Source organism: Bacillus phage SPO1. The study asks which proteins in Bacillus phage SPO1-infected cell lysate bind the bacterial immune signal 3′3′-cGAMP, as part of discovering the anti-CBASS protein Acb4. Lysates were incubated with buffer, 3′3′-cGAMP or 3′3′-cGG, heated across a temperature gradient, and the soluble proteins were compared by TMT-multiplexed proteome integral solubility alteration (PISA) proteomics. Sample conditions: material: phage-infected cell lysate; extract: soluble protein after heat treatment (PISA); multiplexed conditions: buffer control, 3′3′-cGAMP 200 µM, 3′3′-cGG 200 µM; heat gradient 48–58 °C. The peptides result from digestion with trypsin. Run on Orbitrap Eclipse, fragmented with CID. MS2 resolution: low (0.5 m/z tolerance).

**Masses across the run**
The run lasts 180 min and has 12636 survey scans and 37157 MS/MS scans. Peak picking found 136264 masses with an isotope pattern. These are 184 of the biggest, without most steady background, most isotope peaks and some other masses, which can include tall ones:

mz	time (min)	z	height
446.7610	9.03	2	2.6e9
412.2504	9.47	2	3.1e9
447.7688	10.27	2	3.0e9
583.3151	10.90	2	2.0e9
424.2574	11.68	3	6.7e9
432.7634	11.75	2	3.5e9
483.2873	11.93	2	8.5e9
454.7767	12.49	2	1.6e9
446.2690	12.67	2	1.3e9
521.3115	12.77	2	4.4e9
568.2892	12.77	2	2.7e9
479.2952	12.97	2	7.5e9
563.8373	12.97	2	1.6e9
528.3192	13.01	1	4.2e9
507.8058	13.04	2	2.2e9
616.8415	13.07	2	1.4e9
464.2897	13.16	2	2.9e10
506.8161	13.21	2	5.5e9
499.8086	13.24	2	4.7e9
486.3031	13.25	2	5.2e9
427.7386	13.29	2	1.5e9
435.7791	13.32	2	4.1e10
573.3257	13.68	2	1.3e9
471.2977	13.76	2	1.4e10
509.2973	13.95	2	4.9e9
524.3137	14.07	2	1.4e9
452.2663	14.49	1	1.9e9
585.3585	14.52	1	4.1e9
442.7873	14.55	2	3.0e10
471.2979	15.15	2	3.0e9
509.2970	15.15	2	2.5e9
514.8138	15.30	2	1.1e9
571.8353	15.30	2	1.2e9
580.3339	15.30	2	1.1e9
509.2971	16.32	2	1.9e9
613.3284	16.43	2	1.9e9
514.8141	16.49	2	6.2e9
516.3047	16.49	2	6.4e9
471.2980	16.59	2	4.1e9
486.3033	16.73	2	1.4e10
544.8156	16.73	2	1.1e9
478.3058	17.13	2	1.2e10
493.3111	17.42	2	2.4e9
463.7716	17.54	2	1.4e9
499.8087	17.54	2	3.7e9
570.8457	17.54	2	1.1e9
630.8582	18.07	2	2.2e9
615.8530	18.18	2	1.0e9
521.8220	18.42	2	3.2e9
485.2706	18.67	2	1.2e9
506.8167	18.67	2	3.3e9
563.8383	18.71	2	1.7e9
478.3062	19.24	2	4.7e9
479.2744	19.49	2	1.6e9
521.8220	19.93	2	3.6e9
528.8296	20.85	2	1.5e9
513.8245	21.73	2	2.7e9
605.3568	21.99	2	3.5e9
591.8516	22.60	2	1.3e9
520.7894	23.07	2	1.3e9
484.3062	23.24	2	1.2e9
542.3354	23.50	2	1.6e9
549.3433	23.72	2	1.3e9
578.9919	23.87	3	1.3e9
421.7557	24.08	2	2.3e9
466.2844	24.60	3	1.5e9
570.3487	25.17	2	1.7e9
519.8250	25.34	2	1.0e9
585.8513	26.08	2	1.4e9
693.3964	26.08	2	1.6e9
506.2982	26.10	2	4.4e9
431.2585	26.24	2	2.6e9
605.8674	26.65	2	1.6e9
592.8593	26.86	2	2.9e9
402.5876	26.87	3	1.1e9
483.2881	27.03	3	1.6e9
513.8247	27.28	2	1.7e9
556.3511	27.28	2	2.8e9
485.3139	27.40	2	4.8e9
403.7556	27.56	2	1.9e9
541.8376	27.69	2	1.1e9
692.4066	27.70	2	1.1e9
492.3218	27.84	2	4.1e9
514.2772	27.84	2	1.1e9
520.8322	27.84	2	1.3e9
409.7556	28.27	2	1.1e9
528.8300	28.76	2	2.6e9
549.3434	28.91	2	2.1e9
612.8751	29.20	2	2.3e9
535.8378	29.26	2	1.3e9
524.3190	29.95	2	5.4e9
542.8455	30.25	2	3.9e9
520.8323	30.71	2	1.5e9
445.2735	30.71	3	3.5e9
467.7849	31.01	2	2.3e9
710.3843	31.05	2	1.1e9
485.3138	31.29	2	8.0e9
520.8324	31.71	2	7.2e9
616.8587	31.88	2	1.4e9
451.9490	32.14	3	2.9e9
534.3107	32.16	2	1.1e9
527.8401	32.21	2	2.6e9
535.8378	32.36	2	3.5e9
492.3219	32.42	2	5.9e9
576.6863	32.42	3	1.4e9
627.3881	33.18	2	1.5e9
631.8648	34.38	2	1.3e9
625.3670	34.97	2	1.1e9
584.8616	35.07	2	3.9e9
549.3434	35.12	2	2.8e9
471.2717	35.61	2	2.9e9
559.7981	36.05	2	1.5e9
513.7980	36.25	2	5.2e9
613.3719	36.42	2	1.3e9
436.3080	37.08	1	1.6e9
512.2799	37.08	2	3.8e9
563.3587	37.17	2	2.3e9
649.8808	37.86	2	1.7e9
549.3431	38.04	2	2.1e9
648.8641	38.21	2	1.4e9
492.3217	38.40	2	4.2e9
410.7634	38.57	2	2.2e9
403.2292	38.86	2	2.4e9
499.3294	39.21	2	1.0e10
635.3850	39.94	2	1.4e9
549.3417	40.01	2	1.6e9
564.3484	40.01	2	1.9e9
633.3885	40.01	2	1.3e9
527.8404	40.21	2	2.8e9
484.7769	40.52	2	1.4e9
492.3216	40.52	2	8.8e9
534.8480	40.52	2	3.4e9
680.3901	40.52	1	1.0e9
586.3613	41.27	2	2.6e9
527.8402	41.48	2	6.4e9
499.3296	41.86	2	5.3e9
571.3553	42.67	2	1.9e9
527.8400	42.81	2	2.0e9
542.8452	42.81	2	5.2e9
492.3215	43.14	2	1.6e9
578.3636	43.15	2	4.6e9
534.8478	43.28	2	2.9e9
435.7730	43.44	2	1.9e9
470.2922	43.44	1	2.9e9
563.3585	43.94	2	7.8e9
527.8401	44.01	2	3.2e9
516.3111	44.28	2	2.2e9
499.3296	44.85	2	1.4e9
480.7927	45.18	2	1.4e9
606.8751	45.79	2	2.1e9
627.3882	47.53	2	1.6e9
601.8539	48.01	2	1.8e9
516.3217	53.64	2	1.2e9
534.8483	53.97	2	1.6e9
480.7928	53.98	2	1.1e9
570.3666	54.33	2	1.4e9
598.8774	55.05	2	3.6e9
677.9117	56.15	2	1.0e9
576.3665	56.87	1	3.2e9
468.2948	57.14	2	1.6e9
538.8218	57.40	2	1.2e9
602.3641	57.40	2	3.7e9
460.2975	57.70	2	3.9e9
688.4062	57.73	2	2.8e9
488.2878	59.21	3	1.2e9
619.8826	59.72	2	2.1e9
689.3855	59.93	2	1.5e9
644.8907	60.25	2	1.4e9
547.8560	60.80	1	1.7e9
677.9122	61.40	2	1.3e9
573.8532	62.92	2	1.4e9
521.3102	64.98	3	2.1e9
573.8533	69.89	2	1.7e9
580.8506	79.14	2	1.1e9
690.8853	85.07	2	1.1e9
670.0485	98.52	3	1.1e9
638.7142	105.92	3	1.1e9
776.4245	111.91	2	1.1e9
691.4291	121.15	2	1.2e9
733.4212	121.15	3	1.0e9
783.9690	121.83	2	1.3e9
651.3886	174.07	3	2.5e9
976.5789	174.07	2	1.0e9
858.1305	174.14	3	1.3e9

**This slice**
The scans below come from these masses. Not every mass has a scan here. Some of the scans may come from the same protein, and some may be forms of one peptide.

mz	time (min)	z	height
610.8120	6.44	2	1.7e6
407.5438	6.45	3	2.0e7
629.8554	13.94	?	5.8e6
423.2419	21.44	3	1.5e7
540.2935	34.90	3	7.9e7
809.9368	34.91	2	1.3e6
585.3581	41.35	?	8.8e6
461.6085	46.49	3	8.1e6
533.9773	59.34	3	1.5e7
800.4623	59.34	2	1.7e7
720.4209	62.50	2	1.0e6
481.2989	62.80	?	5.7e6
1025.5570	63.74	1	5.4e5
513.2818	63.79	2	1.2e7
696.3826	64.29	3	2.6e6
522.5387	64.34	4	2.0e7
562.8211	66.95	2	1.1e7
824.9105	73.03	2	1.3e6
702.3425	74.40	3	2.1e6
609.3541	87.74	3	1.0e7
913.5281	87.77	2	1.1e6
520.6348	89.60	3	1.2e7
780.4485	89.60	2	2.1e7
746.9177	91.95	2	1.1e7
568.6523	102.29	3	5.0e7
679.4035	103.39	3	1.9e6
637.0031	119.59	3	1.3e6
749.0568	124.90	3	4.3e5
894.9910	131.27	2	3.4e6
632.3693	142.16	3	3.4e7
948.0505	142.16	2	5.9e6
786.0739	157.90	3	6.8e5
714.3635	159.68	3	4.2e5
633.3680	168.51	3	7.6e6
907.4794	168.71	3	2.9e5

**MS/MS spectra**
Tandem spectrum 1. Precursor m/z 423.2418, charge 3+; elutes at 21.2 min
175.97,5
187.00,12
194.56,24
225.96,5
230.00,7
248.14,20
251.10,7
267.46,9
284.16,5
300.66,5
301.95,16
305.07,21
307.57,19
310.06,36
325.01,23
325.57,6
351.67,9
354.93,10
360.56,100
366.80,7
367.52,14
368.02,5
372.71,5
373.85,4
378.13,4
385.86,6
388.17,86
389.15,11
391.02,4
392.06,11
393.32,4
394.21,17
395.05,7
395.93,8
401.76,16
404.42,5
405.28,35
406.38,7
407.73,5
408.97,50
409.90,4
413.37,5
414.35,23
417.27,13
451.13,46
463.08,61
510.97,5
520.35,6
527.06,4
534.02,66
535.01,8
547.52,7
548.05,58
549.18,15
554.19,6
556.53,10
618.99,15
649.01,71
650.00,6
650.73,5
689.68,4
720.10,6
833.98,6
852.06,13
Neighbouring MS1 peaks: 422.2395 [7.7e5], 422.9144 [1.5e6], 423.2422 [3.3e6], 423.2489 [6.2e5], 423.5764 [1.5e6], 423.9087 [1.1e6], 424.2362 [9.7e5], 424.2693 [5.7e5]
Interpreted peaks:
y5+	618.99
y5++	310.06
b1+ +[TMTpro]-S	392.06
b3+ +RT	649.01
b3++	325.01
b4-H2O++ or y6-H2O++	351.67
y6++ or b4++	360.56
y4+ or b2+	548.05
b3+ isotope	650.00
Call: [TMTpro]-SRTALEMR
Estimated probability: 0.75
Close rivals: none

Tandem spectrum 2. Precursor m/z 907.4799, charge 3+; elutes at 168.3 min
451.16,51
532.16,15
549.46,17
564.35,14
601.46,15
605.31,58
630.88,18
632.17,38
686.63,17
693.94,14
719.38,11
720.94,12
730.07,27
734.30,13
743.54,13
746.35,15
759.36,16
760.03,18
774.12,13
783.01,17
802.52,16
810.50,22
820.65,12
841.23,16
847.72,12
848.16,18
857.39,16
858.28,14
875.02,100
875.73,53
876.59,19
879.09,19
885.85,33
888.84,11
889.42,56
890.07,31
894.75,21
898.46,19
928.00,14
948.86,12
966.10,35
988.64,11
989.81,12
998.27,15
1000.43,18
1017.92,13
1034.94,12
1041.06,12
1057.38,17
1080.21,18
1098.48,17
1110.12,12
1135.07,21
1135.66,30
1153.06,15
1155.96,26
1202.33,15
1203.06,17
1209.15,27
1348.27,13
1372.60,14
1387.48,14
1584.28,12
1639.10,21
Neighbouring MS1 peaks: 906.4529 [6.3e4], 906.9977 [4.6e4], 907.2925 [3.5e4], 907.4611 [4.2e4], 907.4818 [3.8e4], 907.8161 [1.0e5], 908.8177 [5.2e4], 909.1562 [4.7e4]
Interpreted peaks:
y1+ +K[TMTpro]	451.16
y7+	1098.48
y11++	760.03
y14++ +GSI	888.84
b3+ +[TMTpro]-DLV	632.17
b11+	1372.60
b16++	1000.43
b19++ +GDV	1135.66
Call: [TMTpro]-DLVPSEGSIGISYGW[Dioxidation]TGDVK[TMTpro]
Estimated probability: 0.35
Close rivals: none

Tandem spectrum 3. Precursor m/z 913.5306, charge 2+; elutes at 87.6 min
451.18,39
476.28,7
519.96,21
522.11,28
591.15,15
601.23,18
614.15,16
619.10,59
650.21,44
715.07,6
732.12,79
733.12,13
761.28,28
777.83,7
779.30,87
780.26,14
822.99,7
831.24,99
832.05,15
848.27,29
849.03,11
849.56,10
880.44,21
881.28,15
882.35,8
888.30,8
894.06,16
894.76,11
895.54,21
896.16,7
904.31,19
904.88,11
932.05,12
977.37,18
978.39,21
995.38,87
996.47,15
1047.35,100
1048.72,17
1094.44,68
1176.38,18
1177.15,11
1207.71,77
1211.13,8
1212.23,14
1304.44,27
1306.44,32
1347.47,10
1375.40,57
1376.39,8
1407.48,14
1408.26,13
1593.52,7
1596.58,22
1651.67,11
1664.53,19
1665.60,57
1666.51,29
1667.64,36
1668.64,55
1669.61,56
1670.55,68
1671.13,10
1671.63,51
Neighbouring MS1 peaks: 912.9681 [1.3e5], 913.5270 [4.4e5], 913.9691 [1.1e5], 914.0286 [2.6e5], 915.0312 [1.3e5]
Interpreted peaks:
y1+ +K[TMTpro]	451.18
y2+ +A	522.11
y4+ +GA	650.21
y5+ +E	779.30
y6+ +D	894.06
y7+ +T	995.38
y8+ +V	1094.44
y9+ +L	1207.71
y10+ +V	1306.44
y11+ +T	1407.48
b2+ +[TMTpro]-NT	519.96
b3+ +V	619.10
b4+ +L	732.12
b5+ +V	831.24
b7+ +TD	1047.35
b8+ +E	1176.38
b10+ +GA	1304.44
b11+ +A	1375.40
y5-H2O+	761.28
y7-H2O+	977.37
b3-H2O+	601.23
b4-NH3+	715.07
a3+	591.15
a11+	1347.47
parent-H2O++	904.31
b4+ isotope	733.12
y5+ isotope	780.26
b5+ isotope	832.05
y7+ isotope	996.47
b11+ isotope	1376.39
Call: [TMTpro]-NTVLVTDEGAAK[TMTpro]
Estimated probability: 0.99
Close rivals: none

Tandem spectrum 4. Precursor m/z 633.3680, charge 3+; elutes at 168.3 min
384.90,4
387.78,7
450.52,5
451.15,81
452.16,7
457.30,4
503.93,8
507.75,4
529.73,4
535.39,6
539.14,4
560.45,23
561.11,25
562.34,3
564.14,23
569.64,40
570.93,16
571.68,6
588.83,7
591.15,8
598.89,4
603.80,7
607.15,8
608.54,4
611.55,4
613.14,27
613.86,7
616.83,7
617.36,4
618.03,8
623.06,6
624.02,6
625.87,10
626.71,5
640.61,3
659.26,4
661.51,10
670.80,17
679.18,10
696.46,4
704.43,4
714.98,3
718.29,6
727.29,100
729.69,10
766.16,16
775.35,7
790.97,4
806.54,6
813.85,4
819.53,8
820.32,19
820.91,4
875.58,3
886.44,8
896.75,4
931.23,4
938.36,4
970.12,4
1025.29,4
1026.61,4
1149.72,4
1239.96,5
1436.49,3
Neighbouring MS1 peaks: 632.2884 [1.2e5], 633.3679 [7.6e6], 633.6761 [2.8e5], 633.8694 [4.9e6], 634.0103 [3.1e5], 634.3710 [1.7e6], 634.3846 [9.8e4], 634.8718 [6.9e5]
Interpreted peaks: no ion series assigned
Call: unassigned

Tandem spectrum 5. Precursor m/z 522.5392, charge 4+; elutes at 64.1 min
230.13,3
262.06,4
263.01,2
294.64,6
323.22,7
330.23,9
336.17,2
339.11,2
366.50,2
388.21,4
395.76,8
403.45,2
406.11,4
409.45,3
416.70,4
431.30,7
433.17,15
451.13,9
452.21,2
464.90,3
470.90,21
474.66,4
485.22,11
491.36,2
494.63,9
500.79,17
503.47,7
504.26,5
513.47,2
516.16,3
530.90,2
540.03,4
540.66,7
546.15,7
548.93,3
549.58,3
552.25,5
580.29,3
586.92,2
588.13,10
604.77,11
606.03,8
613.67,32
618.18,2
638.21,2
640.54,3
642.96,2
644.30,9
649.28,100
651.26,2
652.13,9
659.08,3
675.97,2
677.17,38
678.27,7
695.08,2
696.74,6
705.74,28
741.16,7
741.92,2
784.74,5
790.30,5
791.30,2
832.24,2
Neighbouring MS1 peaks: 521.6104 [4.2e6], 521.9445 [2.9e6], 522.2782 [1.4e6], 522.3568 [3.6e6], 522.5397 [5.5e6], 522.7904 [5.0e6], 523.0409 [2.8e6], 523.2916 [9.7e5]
Interpreted peaks:
y1+ +K[TMTpro]	451.13
y2+ +E	580.29
y3+ +D	695.08
y5++ +HH	485.22
y7++ +EQ	613.67
y8++ +A	649.28
y9++ +I	705.74
y9+++	470.90
y10++ +A	741.16
y10+++	494.63
y11++ +S	784.74
b1+ +[TMTpro]-T	406.11
b3+ +LS	606.03
b4+ +A	677.17
b5+ +I	790.30
b5++	395.76
y7-H2O++	604.77
b3-H2O+	588.13
y1-H2O+ or y8+++	433.17
y1+ isotope	452.21
b5+ isotope	791.30
Call: [TMTpro]-TLSAIAEQHHDEK[TMTpro]
Estimated probability: 0.99
Close rivals: none

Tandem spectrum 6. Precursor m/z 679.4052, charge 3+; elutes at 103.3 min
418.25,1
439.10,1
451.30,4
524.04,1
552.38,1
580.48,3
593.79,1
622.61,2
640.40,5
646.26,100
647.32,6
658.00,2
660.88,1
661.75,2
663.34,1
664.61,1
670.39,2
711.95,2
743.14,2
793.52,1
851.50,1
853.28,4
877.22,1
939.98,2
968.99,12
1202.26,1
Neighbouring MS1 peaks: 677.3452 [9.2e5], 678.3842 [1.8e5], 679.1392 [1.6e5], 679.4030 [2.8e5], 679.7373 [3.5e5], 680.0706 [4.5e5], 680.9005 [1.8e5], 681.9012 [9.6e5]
Interpreted peaks: no ion series assigned
Call: unidentified

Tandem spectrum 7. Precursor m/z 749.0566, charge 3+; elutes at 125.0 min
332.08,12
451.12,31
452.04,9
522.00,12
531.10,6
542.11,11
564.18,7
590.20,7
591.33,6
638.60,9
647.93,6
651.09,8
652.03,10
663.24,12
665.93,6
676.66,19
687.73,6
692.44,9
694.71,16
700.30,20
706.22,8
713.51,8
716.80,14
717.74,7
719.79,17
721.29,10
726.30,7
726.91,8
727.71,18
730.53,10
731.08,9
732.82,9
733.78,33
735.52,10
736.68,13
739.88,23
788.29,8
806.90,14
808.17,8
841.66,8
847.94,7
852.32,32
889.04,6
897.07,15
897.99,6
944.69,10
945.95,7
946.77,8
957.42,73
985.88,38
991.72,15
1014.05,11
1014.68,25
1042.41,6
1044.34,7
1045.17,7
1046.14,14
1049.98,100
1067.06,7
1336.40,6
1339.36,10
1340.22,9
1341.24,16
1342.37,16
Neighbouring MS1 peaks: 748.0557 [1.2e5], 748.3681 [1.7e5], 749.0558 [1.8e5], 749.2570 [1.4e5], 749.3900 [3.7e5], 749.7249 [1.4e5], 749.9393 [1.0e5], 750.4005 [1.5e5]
Interpreted peaks:
y4+	332.08
y6+ +PL	542.11
b9++	663.24
b10++ +I	719.79
b12++ +HQ	852.32
b14++ +PL	957.42
b15++ +G	985.88
b16++ +G	1014.68
b17++ +A	1049.98
y14-H2O++	739.88
b11++ or y15-H2O++	788.29
Call: [TMTpro]-YALPNSEVM[Oxidation]IHQPLGGAQ
Estimated probability: 0.99
Close rivals: none

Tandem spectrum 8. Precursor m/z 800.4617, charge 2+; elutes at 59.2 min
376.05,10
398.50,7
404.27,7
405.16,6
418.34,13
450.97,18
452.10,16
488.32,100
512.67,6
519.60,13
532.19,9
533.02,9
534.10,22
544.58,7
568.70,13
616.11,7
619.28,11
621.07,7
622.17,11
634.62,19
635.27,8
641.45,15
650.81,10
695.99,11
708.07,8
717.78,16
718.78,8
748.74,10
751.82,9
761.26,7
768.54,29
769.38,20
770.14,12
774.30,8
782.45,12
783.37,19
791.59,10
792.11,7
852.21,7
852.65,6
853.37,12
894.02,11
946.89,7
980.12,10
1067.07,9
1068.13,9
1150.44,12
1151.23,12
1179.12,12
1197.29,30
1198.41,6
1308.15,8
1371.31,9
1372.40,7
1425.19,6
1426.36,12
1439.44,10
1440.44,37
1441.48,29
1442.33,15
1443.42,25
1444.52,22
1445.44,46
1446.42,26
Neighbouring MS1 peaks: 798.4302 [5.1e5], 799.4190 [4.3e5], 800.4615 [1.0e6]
Interpreted peaks:
y5++	398.50
y6+ +G	852.65
b1+ +[TMTpro]-V	404.27
b3+ +ET	634.62
parent-H2O++	791.59
Call: [TMTpro]-VETNGSSGIK[TMTpro]
Estimated probability: 0.90
Close rivals: none

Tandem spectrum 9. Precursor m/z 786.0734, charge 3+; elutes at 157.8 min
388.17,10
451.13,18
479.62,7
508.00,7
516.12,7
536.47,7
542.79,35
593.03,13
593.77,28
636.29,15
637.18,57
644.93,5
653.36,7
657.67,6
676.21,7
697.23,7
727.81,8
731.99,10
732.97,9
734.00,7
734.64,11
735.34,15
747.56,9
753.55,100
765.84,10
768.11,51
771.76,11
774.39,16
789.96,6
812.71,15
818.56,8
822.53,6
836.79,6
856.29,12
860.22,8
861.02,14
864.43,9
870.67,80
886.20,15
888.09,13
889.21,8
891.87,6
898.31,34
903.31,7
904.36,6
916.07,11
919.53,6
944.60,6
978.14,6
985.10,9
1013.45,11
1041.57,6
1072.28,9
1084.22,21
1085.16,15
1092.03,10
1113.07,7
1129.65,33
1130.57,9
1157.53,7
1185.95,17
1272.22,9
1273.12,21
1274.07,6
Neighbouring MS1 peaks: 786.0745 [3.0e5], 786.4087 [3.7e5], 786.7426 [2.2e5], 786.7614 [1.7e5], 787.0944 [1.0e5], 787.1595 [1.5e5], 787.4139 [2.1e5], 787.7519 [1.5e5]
Interpreted peaks:
y4+	388.17
y5+ +Q	516.12
y6+ +E	644.93
y7+ +S	731.99
y9+ +VG	888.09
y11+ +PV	1084.22
y11++	542.79
b5+	886.20
b7+ +AD	1072.28
b11++	734.64
b13++ +VG	812.71
b14++ +S	856.29
b16++ +EQ	985.10
b17++ +G	1013.45
b10-H2O++	676.21
y9+ isotope	889.21
y11+ isotope	1085.16
Call: [TMTpro]-GDVYFADLSPVVGSEQGGVR
Estimated probability: 0.90
Close rivals: none

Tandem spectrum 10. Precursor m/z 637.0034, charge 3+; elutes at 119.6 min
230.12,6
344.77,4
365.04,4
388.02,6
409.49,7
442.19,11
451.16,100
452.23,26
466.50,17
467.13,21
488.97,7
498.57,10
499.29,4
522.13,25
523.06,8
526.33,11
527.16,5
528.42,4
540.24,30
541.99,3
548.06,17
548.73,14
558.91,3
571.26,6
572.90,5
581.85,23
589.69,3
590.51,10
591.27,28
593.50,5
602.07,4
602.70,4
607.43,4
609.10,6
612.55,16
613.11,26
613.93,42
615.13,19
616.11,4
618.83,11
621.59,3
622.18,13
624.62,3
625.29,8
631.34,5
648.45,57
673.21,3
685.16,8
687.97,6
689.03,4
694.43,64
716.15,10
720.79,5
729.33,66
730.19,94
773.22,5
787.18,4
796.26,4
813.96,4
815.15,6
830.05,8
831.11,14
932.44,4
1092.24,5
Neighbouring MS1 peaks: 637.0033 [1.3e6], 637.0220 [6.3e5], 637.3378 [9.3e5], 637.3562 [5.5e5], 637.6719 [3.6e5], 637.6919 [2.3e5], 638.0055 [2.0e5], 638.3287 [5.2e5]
Interpreted peaks:
y1+ +K[TMTpro]	451.16
y3+ +DY	729.33
b1+ +[TMTpro]-H	442.19
b3++ +FV	344.77
b5+ +ED	932.44
b5++	467.13
b6++ +F	540.24
b7++ +T	591.27
b8++ +D	648.45
b9++ +Y	730.19
b2-H2O+	571.26
b7-H2O++	581.85
y1+ isotope	452.23
Call: [TMTpro]-HFVEDFTDYK[TMTpro]
Estimated probability: 0.99
Close rivals: none

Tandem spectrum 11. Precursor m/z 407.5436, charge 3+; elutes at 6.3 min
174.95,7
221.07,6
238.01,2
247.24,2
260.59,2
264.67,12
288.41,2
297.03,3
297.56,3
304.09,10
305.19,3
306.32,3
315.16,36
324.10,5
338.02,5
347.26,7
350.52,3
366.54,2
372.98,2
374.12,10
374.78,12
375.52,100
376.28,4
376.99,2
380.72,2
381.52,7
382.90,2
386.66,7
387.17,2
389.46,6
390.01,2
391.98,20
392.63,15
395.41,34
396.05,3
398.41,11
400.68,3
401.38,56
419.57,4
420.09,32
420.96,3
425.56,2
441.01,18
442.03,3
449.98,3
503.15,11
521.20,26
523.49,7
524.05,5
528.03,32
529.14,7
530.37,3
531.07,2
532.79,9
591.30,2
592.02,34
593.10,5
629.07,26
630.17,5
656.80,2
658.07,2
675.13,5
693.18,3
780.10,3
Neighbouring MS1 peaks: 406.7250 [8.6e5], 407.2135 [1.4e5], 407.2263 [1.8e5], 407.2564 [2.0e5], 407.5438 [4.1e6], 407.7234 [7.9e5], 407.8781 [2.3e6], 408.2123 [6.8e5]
Interpreted peaks:
y1+ +R	174.95
y2+ +E	304.09
y3+ +H	441.01
y4+ +S	528.03
y4++	264.67
y5+ +T	629.07
y5++	315.16
y6++ +A	350.52
b1+ +[TMTpro]-D	420.09
b2+ +T	521.20
b3+ +A	592.02
b4+ +T	693.18
b5+ +S	780.10
b2-H2O+	503.15
a1+ or y7-H2O++	391.98
b1+ isotope	420.96
y3+ isotope	442.03
y4+ isotope	529.14
b3+ isotope	593.10
y5+ isotope	630.17
Call: [TMTpro]-DTATSHER
Estimated probability: 0.99
Close rivals: none

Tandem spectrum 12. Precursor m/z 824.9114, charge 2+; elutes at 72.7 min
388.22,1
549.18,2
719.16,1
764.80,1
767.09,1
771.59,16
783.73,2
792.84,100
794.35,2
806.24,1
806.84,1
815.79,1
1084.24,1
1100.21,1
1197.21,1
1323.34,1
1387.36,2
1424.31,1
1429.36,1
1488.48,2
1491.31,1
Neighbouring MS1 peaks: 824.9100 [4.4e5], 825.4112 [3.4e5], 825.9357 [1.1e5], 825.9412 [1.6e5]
Interpreted peaks: no ion series assigned
Call: [TMTpro]-M[Oxidation]IGFTTESAESR
Estimated probability: 0.80
Close rivals: none

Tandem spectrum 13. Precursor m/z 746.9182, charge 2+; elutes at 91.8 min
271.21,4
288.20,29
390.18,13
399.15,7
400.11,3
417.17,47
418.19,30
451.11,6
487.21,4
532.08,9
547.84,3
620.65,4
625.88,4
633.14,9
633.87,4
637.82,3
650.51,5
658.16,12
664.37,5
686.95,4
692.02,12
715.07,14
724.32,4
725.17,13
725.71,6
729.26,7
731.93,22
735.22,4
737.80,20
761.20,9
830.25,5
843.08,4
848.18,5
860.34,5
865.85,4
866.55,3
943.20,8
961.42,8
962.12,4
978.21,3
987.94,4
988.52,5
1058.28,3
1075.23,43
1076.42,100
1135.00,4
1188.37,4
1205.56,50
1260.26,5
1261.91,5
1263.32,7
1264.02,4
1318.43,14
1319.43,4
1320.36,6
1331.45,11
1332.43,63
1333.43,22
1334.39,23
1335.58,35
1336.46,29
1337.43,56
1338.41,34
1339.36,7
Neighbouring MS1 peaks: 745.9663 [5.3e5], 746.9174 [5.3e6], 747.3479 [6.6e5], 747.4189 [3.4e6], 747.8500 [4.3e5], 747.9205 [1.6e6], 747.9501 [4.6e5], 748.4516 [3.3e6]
Interpreted peaks:
y2+ +LR	288.20
y3+ +E	417.17
y4+ +D	532.08
y6+ +SI	731.93
y7+ +Q	860.34
y8+ +Q	988.52
y9+ +S	1075.23
b3+ +[TMTpro]-LSQ	633.14
b4+ +Q	761.20
b5+ +S	848.18
b6+ +I	961.42
b7+ +D	1076.42
b8+ +E	1205.56
b9+ +L	1318.43
y3-H2O+	399.15
y6-NH3+	715.07
b2-H2O+	487.21
b5-H2O+	830.25
b8-NH3+	1188.37
a1+	390.18
parent-H2O++	737.80
b9+ isotope	1319.43
Call: [TMTpro]-LSQQSIDELR
Estimated probability: 0.99
Close rivals: none

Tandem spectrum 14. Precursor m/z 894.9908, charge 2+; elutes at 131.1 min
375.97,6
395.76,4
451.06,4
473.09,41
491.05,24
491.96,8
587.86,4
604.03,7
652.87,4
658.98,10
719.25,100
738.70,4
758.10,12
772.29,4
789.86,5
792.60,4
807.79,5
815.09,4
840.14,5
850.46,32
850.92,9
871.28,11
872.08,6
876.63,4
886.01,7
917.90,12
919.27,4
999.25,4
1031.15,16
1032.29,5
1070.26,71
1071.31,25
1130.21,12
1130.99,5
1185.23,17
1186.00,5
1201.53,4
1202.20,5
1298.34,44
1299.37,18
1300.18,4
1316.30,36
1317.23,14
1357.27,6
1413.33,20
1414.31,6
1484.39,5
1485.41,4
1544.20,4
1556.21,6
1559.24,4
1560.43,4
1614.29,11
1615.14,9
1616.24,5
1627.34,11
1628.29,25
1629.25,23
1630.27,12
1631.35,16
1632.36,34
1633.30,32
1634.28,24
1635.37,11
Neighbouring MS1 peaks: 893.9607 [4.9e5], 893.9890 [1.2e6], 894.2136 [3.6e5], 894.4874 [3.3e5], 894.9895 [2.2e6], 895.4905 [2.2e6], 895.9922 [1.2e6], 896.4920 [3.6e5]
Interpreted peaks:
y4+	473.09
y5+ +D	587.86
y6+ +A	658.98
y7+ +V	758.10
y8+ +L	871.28
y9+ +Q	999.25
y10+ +A	1070.26
y11+ +D	1185.23
y12+ +L	1298.34
y13+ +D	1413.33
b1+ +[TMTpro]-A	375.97
b2+ +D	491.05
b3+ +L	604.03
b4+ +D	719.25
b7+ +AQL	1031.15
b8+ +V	1130.21
b9+ +A	1201.53
b10+ +D	1316.30
b5-H2O+	772.29
b2+ isotope	491.96
b7+ isotope	1032.29
y10+ isotope	1071.31
b10+ isotope	1317.23
y13+ isotope	1414.31
Call: [TMTpro]-ADLDAQLVADNIAR
Estimated probability: 0.99
Close rivals: none

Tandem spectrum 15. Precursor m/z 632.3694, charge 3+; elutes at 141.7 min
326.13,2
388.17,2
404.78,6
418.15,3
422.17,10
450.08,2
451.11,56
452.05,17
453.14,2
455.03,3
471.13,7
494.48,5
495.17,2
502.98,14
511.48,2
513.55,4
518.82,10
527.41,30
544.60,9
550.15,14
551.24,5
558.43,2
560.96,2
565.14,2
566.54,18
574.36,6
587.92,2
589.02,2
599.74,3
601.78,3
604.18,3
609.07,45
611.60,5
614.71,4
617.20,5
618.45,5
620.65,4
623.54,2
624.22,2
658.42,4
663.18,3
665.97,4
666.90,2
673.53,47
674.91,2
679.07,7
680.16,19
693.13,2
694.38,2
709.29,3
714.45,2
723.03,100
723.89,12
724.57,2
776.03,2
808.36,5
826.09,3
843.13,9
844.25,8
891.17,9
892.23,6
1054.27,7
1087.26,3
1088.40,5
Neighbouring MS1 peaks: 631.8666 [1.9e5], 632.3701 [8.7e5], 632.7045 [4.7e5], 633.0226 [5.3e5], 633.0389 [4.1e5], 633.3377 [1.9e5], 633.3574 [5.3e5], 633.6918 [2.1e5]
Interpreted peaks:
y1+ +K[TMTpro]	451.11
y2+ +V	550.15
y4+ +EE	808.36
y6++ +PV	502.98
b1+ +[TMTpro]-I	418.15
b6+	891.17
b8++ +PV	544.60
b9++ +E	609.07
b10++ +E	673.53
b11++ +V	723.03
y1+ isotope	452.05
y2+ isotope	551.24
b6+ isotope	892.23
Call: [TMTpro]-ISLSADPVEEVK[TMTpro]
Estimated probability: 0.99
Close rivals: none

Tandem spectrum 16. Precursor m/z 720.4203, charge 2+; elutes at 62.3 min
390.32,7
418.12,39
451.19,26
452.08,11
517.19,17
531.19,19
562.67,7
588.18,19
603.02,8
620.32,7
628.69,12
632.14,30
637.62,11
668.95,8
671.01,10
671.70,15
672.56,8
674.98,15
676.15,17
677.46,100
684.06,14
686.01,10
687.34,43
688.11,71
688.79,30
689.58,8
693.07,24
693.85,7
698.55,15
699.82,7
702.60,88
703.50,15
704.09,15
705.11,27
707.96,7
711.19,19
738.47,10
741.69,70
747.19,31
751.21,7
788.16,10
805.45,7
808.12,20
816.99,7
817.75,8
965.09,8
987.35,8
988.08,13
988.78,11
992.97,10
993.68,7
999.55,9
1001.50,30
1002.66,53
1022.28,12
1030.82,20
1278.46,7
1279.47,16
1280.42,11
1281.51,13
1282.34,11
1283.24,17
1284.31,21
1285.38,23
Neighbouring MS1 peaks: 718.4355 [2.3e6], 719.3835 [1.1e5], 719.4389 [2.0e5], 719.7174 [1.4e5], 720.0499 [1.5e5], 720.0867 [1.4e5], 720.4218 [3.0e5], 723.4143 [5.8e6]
Interpreted peaks:
y1+ +K[TMTpro]	451.19
y3+ +QN	693.07
y4+ +D	808.12
y6+ +VD	1022.28
b1+ +[TMTpro]-L	418.12
b2+ +V	517.19
b3+ +D	632.14
b4+ +D	747.19
y3-NH3+	676.15
a1+	390.32
parent-H2O++	711.19
y1+ isotope	452.08
Call: [TMTpro]-LVDDQNK[TMTpro]
Estimated probability: 0.40
Close rivals: none

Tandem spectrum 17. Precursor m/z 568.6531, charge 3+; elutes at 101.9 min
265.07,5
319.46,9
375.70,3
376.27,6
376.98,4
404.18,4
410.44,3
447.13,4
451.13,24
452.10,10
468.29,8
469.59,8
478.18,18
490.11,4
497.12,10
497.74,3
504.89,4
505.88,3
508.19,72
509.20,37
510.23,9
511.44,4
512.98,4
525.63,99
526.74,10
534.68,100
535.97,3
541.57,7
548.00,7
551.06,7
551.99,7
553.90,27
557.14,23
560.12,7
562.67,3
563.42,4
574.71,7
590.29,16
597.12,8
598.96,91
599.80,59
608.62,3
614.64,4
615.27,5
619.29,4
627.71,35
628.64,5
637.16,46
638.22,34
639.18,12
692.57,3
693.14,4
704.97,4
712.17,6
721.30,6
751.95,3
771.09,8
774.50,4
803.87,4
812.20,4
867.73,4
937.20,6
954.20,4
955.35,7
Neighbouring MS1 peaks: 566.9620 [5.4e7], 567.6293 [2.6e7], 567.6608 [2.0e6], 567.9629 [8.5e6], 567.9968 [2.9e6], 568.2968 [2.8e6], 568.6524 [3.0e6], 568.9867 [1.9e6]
Interpreted peaks:
y1+ +K[TMTpro]	451.13
y2+ +G	508.19
y3+ +E	637.16
y3++	319.46
b2+ +[TMTpro]-AA	447.13
b7+	954.20
b7++	478.18
b8++ +L	534.68
b9++ +E	598.96
b10++ +G	627.71
b9-H2O++ or b9-NH3++	590.29
Call: [TMTpro]-AAFGTDSLEGK[TMTpro]
Estimated probability: 0.99
Close rivals: none

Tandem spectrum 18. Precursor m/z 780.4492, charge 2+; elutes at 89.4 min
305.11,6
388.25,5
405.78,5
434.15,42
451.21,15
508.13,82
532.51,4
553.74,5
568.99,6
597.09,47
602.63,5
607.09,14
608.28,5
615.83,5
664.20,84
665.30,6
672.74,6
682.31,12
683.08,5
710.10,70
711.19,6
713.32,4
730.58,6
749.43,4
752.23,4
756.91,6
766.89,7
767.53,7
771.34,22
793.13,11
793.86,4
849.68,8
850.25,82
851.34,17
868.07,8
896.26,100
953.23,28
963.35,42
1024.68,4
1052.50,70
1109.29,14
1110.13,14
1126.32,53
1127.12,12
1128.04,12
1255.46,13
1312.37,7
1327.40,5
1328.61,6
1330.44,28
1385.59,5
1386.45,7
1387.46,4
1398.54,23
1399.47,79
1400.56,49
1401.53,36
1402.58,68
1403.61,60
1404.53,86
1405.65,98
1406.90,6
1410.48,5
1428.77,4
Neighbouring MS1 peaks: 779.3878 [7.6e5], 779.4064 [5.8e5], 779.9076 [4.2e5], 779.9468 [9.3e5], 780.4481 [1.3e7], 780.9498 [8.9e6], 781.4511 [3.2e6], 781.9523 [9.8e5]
Interpreted peaks:
y1+ +K[TMTpro]	451.21
y2+ +G	508.13
y3+ +V	607.09
y4+ +G	664.20
y5+ +E	793.13
y6+ +G	850.25
y7+ +L	963.35
y8+ +Y	1126.32
b1+ +[TMTpro]-E	434.15
b2+ +Y	597.09
b3+ +L	710.10
b5+ +GE	896.26
b6+ +G	953.23
b8+ +VG	1109.29
a2+	568.99
a3+	682.31
parent-H2O++	771.34
y3+ isotope	608.28
y4+ isotope	665.30
b3+ isotope	711.19
y6+ isotope	851.34
y8+ isotope	1127.12
Call: [TMTpro]-EYLGEGVGK[TMTpro]
Estimated probability: 0.99
Close rivals: none

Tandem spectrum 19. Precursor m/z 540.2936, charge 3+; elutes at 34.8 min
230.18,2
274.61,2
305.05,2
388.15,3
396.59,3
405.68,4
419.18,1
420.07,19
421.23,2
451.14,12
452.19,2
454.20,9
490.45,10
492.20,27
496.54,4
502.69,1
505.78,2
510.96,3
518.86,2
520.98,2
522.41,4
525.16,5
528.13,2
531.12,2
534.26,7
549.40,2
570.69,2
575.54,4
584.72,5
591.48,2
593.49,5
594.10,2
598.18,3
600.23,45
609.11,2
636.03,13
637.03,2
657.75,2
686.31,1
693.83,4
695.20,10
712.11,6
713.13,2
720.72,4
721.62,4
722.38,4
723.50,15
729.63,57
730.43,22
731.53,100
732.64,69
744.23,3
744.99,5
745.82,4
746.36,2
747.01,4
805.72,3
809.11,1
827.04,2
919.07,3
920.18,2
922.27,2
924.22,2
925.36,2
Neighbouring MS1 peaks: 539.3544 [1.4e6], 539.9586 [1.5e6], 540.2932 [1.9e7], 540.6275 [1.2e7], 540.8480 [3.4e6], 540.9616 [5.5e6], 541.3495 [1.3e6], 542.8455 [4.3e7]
Interpreted peaks:
y1+ +K[TMTpro]	451.14
y2+ +F	598.18
y3+ +N	712.11
y5++ +RD	492.20
y7++ +TD	600.23
b1+ +[TMTpro]-D	420.07
b3+ +TD	636.03
b4++ +R	396.59
b5++ +D	454.20
b6++ +N	510.96
b7++ +F	584.72
y3-NH3+	695.20
b1+ isotope	421.23
y1+ isotope	452.19
b3+ isotope	637.03
y3+ isotope	713.13
Call: [TMTpro]-DTDRDNFK[TMTpro]
Estimated probability: 0.99
Close rivals: none

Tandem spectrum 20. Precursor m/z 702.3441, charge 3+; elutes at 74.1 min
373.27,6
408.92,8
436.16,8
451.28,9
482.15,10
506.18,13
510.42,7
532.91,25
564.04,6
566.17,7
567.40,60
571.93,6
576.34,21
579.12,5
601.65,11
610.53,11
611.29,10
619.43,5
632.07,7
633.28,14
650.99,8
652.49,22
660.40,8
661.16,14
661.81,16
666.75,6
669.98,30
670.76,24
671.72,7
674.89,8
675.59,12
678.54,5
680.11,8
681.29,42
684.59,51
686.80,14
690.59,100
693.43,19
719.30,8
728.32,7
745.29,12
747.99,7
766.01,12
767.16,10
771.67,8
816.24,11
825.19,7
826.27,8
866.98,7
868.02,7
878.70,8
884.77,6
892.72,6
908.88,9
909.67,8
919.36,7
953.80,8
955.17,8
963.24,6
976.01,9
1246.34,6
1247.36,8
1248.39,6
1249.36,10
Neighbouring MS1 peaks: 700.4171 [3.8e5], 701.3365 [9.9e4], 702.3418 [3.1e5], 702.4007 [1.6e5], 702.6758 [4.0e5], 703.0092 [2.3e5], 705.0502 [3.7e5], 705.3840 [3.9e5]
Interpreted peaks:
y3+ +M[Oxidation]NR	436.16
y4+ +Q	564.04
y5+ +S	650.99
y6+ +D	766.01
y7+ +T	866.98
b3+ +[TMTpro]-DVI	632.07
b4+ +L	745.29
b5+ +A	816.24
b6+ +M[Oxidation]	963.24
b8++ +TS	576.34
b10++ +ST	669.98
b14++	908.88
b8-H2O++	567.40
b9-H2O++	610.53
b10-H2O++	661.16
b13-H2O++	826.27
Call: [TMTpro]-DVILAM[Oxidation]TSSTDSQM[Oxidation]NR
Estimated probability: 0.90
Close rivals: none

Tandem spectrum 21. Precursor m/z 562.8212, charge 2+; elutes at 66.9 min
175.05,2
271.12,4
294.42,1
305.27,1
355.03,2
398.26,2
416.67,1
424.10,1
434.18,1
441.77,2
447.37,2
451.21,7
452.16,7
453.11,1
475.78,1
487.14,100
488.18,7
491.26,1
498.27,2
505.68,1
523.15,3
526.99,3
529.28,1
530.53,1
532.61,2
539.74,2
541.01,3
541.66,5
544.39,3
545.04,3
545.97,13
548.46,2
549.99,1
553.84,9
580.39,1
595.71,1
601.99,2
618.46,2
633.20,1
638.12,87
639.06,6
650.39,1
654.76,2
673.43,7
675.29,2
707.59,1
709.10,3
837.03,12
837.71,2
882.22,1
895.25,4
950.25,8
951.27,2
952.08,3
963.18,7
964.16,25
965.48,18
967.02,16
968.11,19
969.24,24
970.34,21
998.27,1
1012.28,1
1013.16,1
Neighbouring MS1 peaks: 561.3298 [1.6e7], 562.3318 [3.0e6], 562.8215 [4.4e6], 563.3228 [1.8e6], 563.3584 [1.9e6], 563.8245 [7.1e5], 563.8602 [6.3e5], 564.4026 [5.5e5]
Interpreted peaks:
y1+ +R	175.05
y4+ +AQI	487.14
b1+ +[TMTpro]-F	452.16
b2+ +A	523.15
b3+ +D	638.12
b4+ +A	709.10
b5+ +Q	837.03
b6+ +I	950.25
y2-NH3+	271.12
parent-H2O++	553.84
b1+ isotope	453.11
y4+ isotope	488.18
b3+ isotope	639.06
b6+ isotope	951.27
Call: [TMTpro]-FADAQIR
Estimated probability: 0.99
Close rivals: none

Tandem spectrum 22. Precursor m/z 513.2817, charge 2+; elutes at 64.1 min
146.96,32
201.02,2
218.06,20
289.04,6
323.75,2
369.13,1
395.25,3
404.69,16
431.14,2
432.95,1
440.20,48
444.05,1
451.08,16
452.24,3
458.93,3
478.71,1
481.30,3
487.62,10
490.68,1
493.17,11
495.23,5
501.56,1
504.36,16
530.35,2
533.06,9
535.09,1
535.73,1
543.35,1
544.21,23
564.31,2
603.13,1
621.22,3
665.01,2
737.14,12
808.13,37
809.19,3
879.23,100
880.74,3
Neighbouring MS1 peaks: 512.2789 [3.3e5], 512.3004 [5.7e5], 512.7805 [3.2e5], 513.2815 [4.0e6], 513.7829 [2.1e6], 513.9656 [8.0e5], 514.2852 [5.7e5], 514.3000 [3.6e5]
Interpreted peaks:
y1+ +Q	146.96
y2+ +A	218.06
y3+ +A	289.04
y5+ +PF	533.06
b2+ +[TMTpro]-ST	493.17
b4+ +PF	737.14
b5+ +A	808.13
b6+ +A	879.23
parent-H2O++	504.36
b5+ isotope	809.19
Call: [TMTpro]-STPFAAQ
Estimated probability: 0.95
Close rivals: none

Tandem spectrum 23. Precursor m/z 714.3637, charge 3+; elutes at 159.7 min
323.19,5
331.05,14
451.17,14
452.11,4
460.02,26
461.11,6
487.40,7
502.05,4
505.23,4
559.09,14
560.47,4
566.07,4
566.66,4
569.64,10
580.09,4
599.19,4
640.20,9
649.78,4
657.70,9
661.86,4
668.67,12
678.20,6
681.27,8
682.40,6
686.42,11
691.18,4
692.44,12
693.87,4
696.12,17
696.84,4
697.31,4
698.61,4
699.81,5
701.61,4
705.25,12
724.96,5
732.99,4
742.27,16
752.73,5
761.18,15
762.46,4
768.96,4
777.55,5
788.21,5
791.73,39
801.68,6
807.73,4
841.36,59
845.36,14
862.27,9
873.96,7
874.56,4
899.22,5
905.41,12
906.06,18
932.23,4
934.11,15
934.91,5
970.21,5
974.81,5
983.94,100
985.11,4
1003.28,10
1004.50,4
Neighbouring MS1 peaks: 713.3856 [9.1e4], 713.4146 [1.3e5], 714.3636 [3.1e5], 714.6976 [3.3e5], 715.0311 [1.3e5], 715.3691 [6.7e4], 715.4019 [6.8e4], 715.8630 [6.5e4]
Interpreted peaks:
y3+ +GVR	331.05
y4+ +E	460.02
y5+ +V	559.09
y8+ +GM[Oxidation]V	862.27
y9++ +M[Oxidation]	505.23
y10++ +E	569.64
b4+	761.18
b6+ +LE	1003.28
b9++ +EM[Oxidation]G	668.67
b10++ +M[Oxidation]	742.27
b11++ +V	791.73
b12++ +V	841.36
b13++ +E	906.06
b14++ +G	934.11
b15++ +V	983.94
y7-NH3+	788.21
b8++ or y6-H2O+	640.20
y4+ isotope	461.11
Call: [TMTpro]-LEDVLEEM[Oxidation]GM[Oxidation]VVEGVR
Estimated probability: 0.99
Close rivals: none

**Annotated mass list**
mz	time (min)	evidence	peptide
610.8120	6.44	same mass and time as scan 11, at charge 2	[TMTpro]-DTATSHER
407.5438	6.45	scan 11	[TMTpro]-DTATSHER
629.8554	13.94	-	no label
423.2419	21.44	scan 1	[TMTpro]-SRTALEMR (uncertain)
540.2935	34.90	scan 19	[TMTpro]-DTDRDNFK[TMTpro]
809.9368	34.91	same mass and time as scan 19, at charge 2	[TMTpro]-DTDRDNFK[TMTpro]
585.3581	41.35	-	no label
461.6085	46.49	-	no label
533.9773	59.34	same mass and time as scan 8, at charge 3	[TMTpro]-VETNGSSGIK[TMTpro]
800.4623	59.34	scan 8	[TMTpro]-VETNGSSGIK[TMTpro]
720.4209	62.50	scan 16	[TMTpro]-LVDDQNK[TMTpro] (only a guess)
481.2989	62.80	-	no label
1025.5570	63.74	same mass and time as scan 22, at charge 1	[TMTpro]-STPFAAQ
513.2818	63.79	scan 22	[TMTpro]-STPFAAQ
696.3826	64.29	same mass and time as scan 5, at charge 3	[TMTpro]-TLSAIAEQHHDEK[TMTpro]
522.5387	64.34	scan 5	[TMTpro]-TLSAIAEQHHDEK[TMTpro]
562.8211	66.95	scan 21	[TMTpro]-FADAQIR
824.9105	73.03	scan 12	[TMTpro]-M[Oxidation]IGFTTESAESR (uncertain)
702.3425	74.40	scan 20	[TMTpro]-DVILAM[Oxidation]TSSTDSQM[Oxidation]NR
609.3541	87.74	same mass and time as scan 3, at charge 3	[TMTpro]-NTVLVTDEGAAK[TMTpro]
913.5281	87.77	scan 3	[TMTpro]-NTVLVTDEGAAK[TMTpro]
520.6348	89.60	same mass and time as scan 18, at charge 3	[TMTpro]-EYLGEGVGK[TMTpro]
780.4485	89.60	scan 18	[TMTpro]-EYLGEGVGK[TMTpro]
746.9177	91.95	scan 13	[TMTpro]-LSQQSIDELR
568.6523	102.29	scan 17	[TMTpro]-AAFGTDSLEGK[TMTpro]
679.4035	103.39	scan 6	no label
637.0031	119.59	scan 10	[TMTpro]-HFVEDFTDYK[TMTpro]
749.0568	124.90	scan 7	[TMTpro]-YALPNSEVM[Oxidation]IHQPLGGAQ
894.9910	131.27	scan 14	[TMTpro]-ADLDAQLVADNIAR
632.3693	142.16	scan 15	[TMTpro]-ISLSADPVEEVK[TMTpro]
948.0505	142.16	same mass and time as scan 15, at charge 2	[TMTpro]-ISLSADPVEEVK[TMTpro]
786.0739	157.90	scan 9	[TMTpro]-GDVYFADLSPVVGSEQGGVR
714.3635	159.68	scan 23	[TMTpro]-LEDVLEEM[Oxidation]GM[Oxidation]VVEGVR
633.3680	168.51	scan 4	no label
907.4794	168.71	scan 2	[TMTpro]-DLVPSEGSIGISYGW[Dioxidation]TGDVK[TMTpro] (only a guess)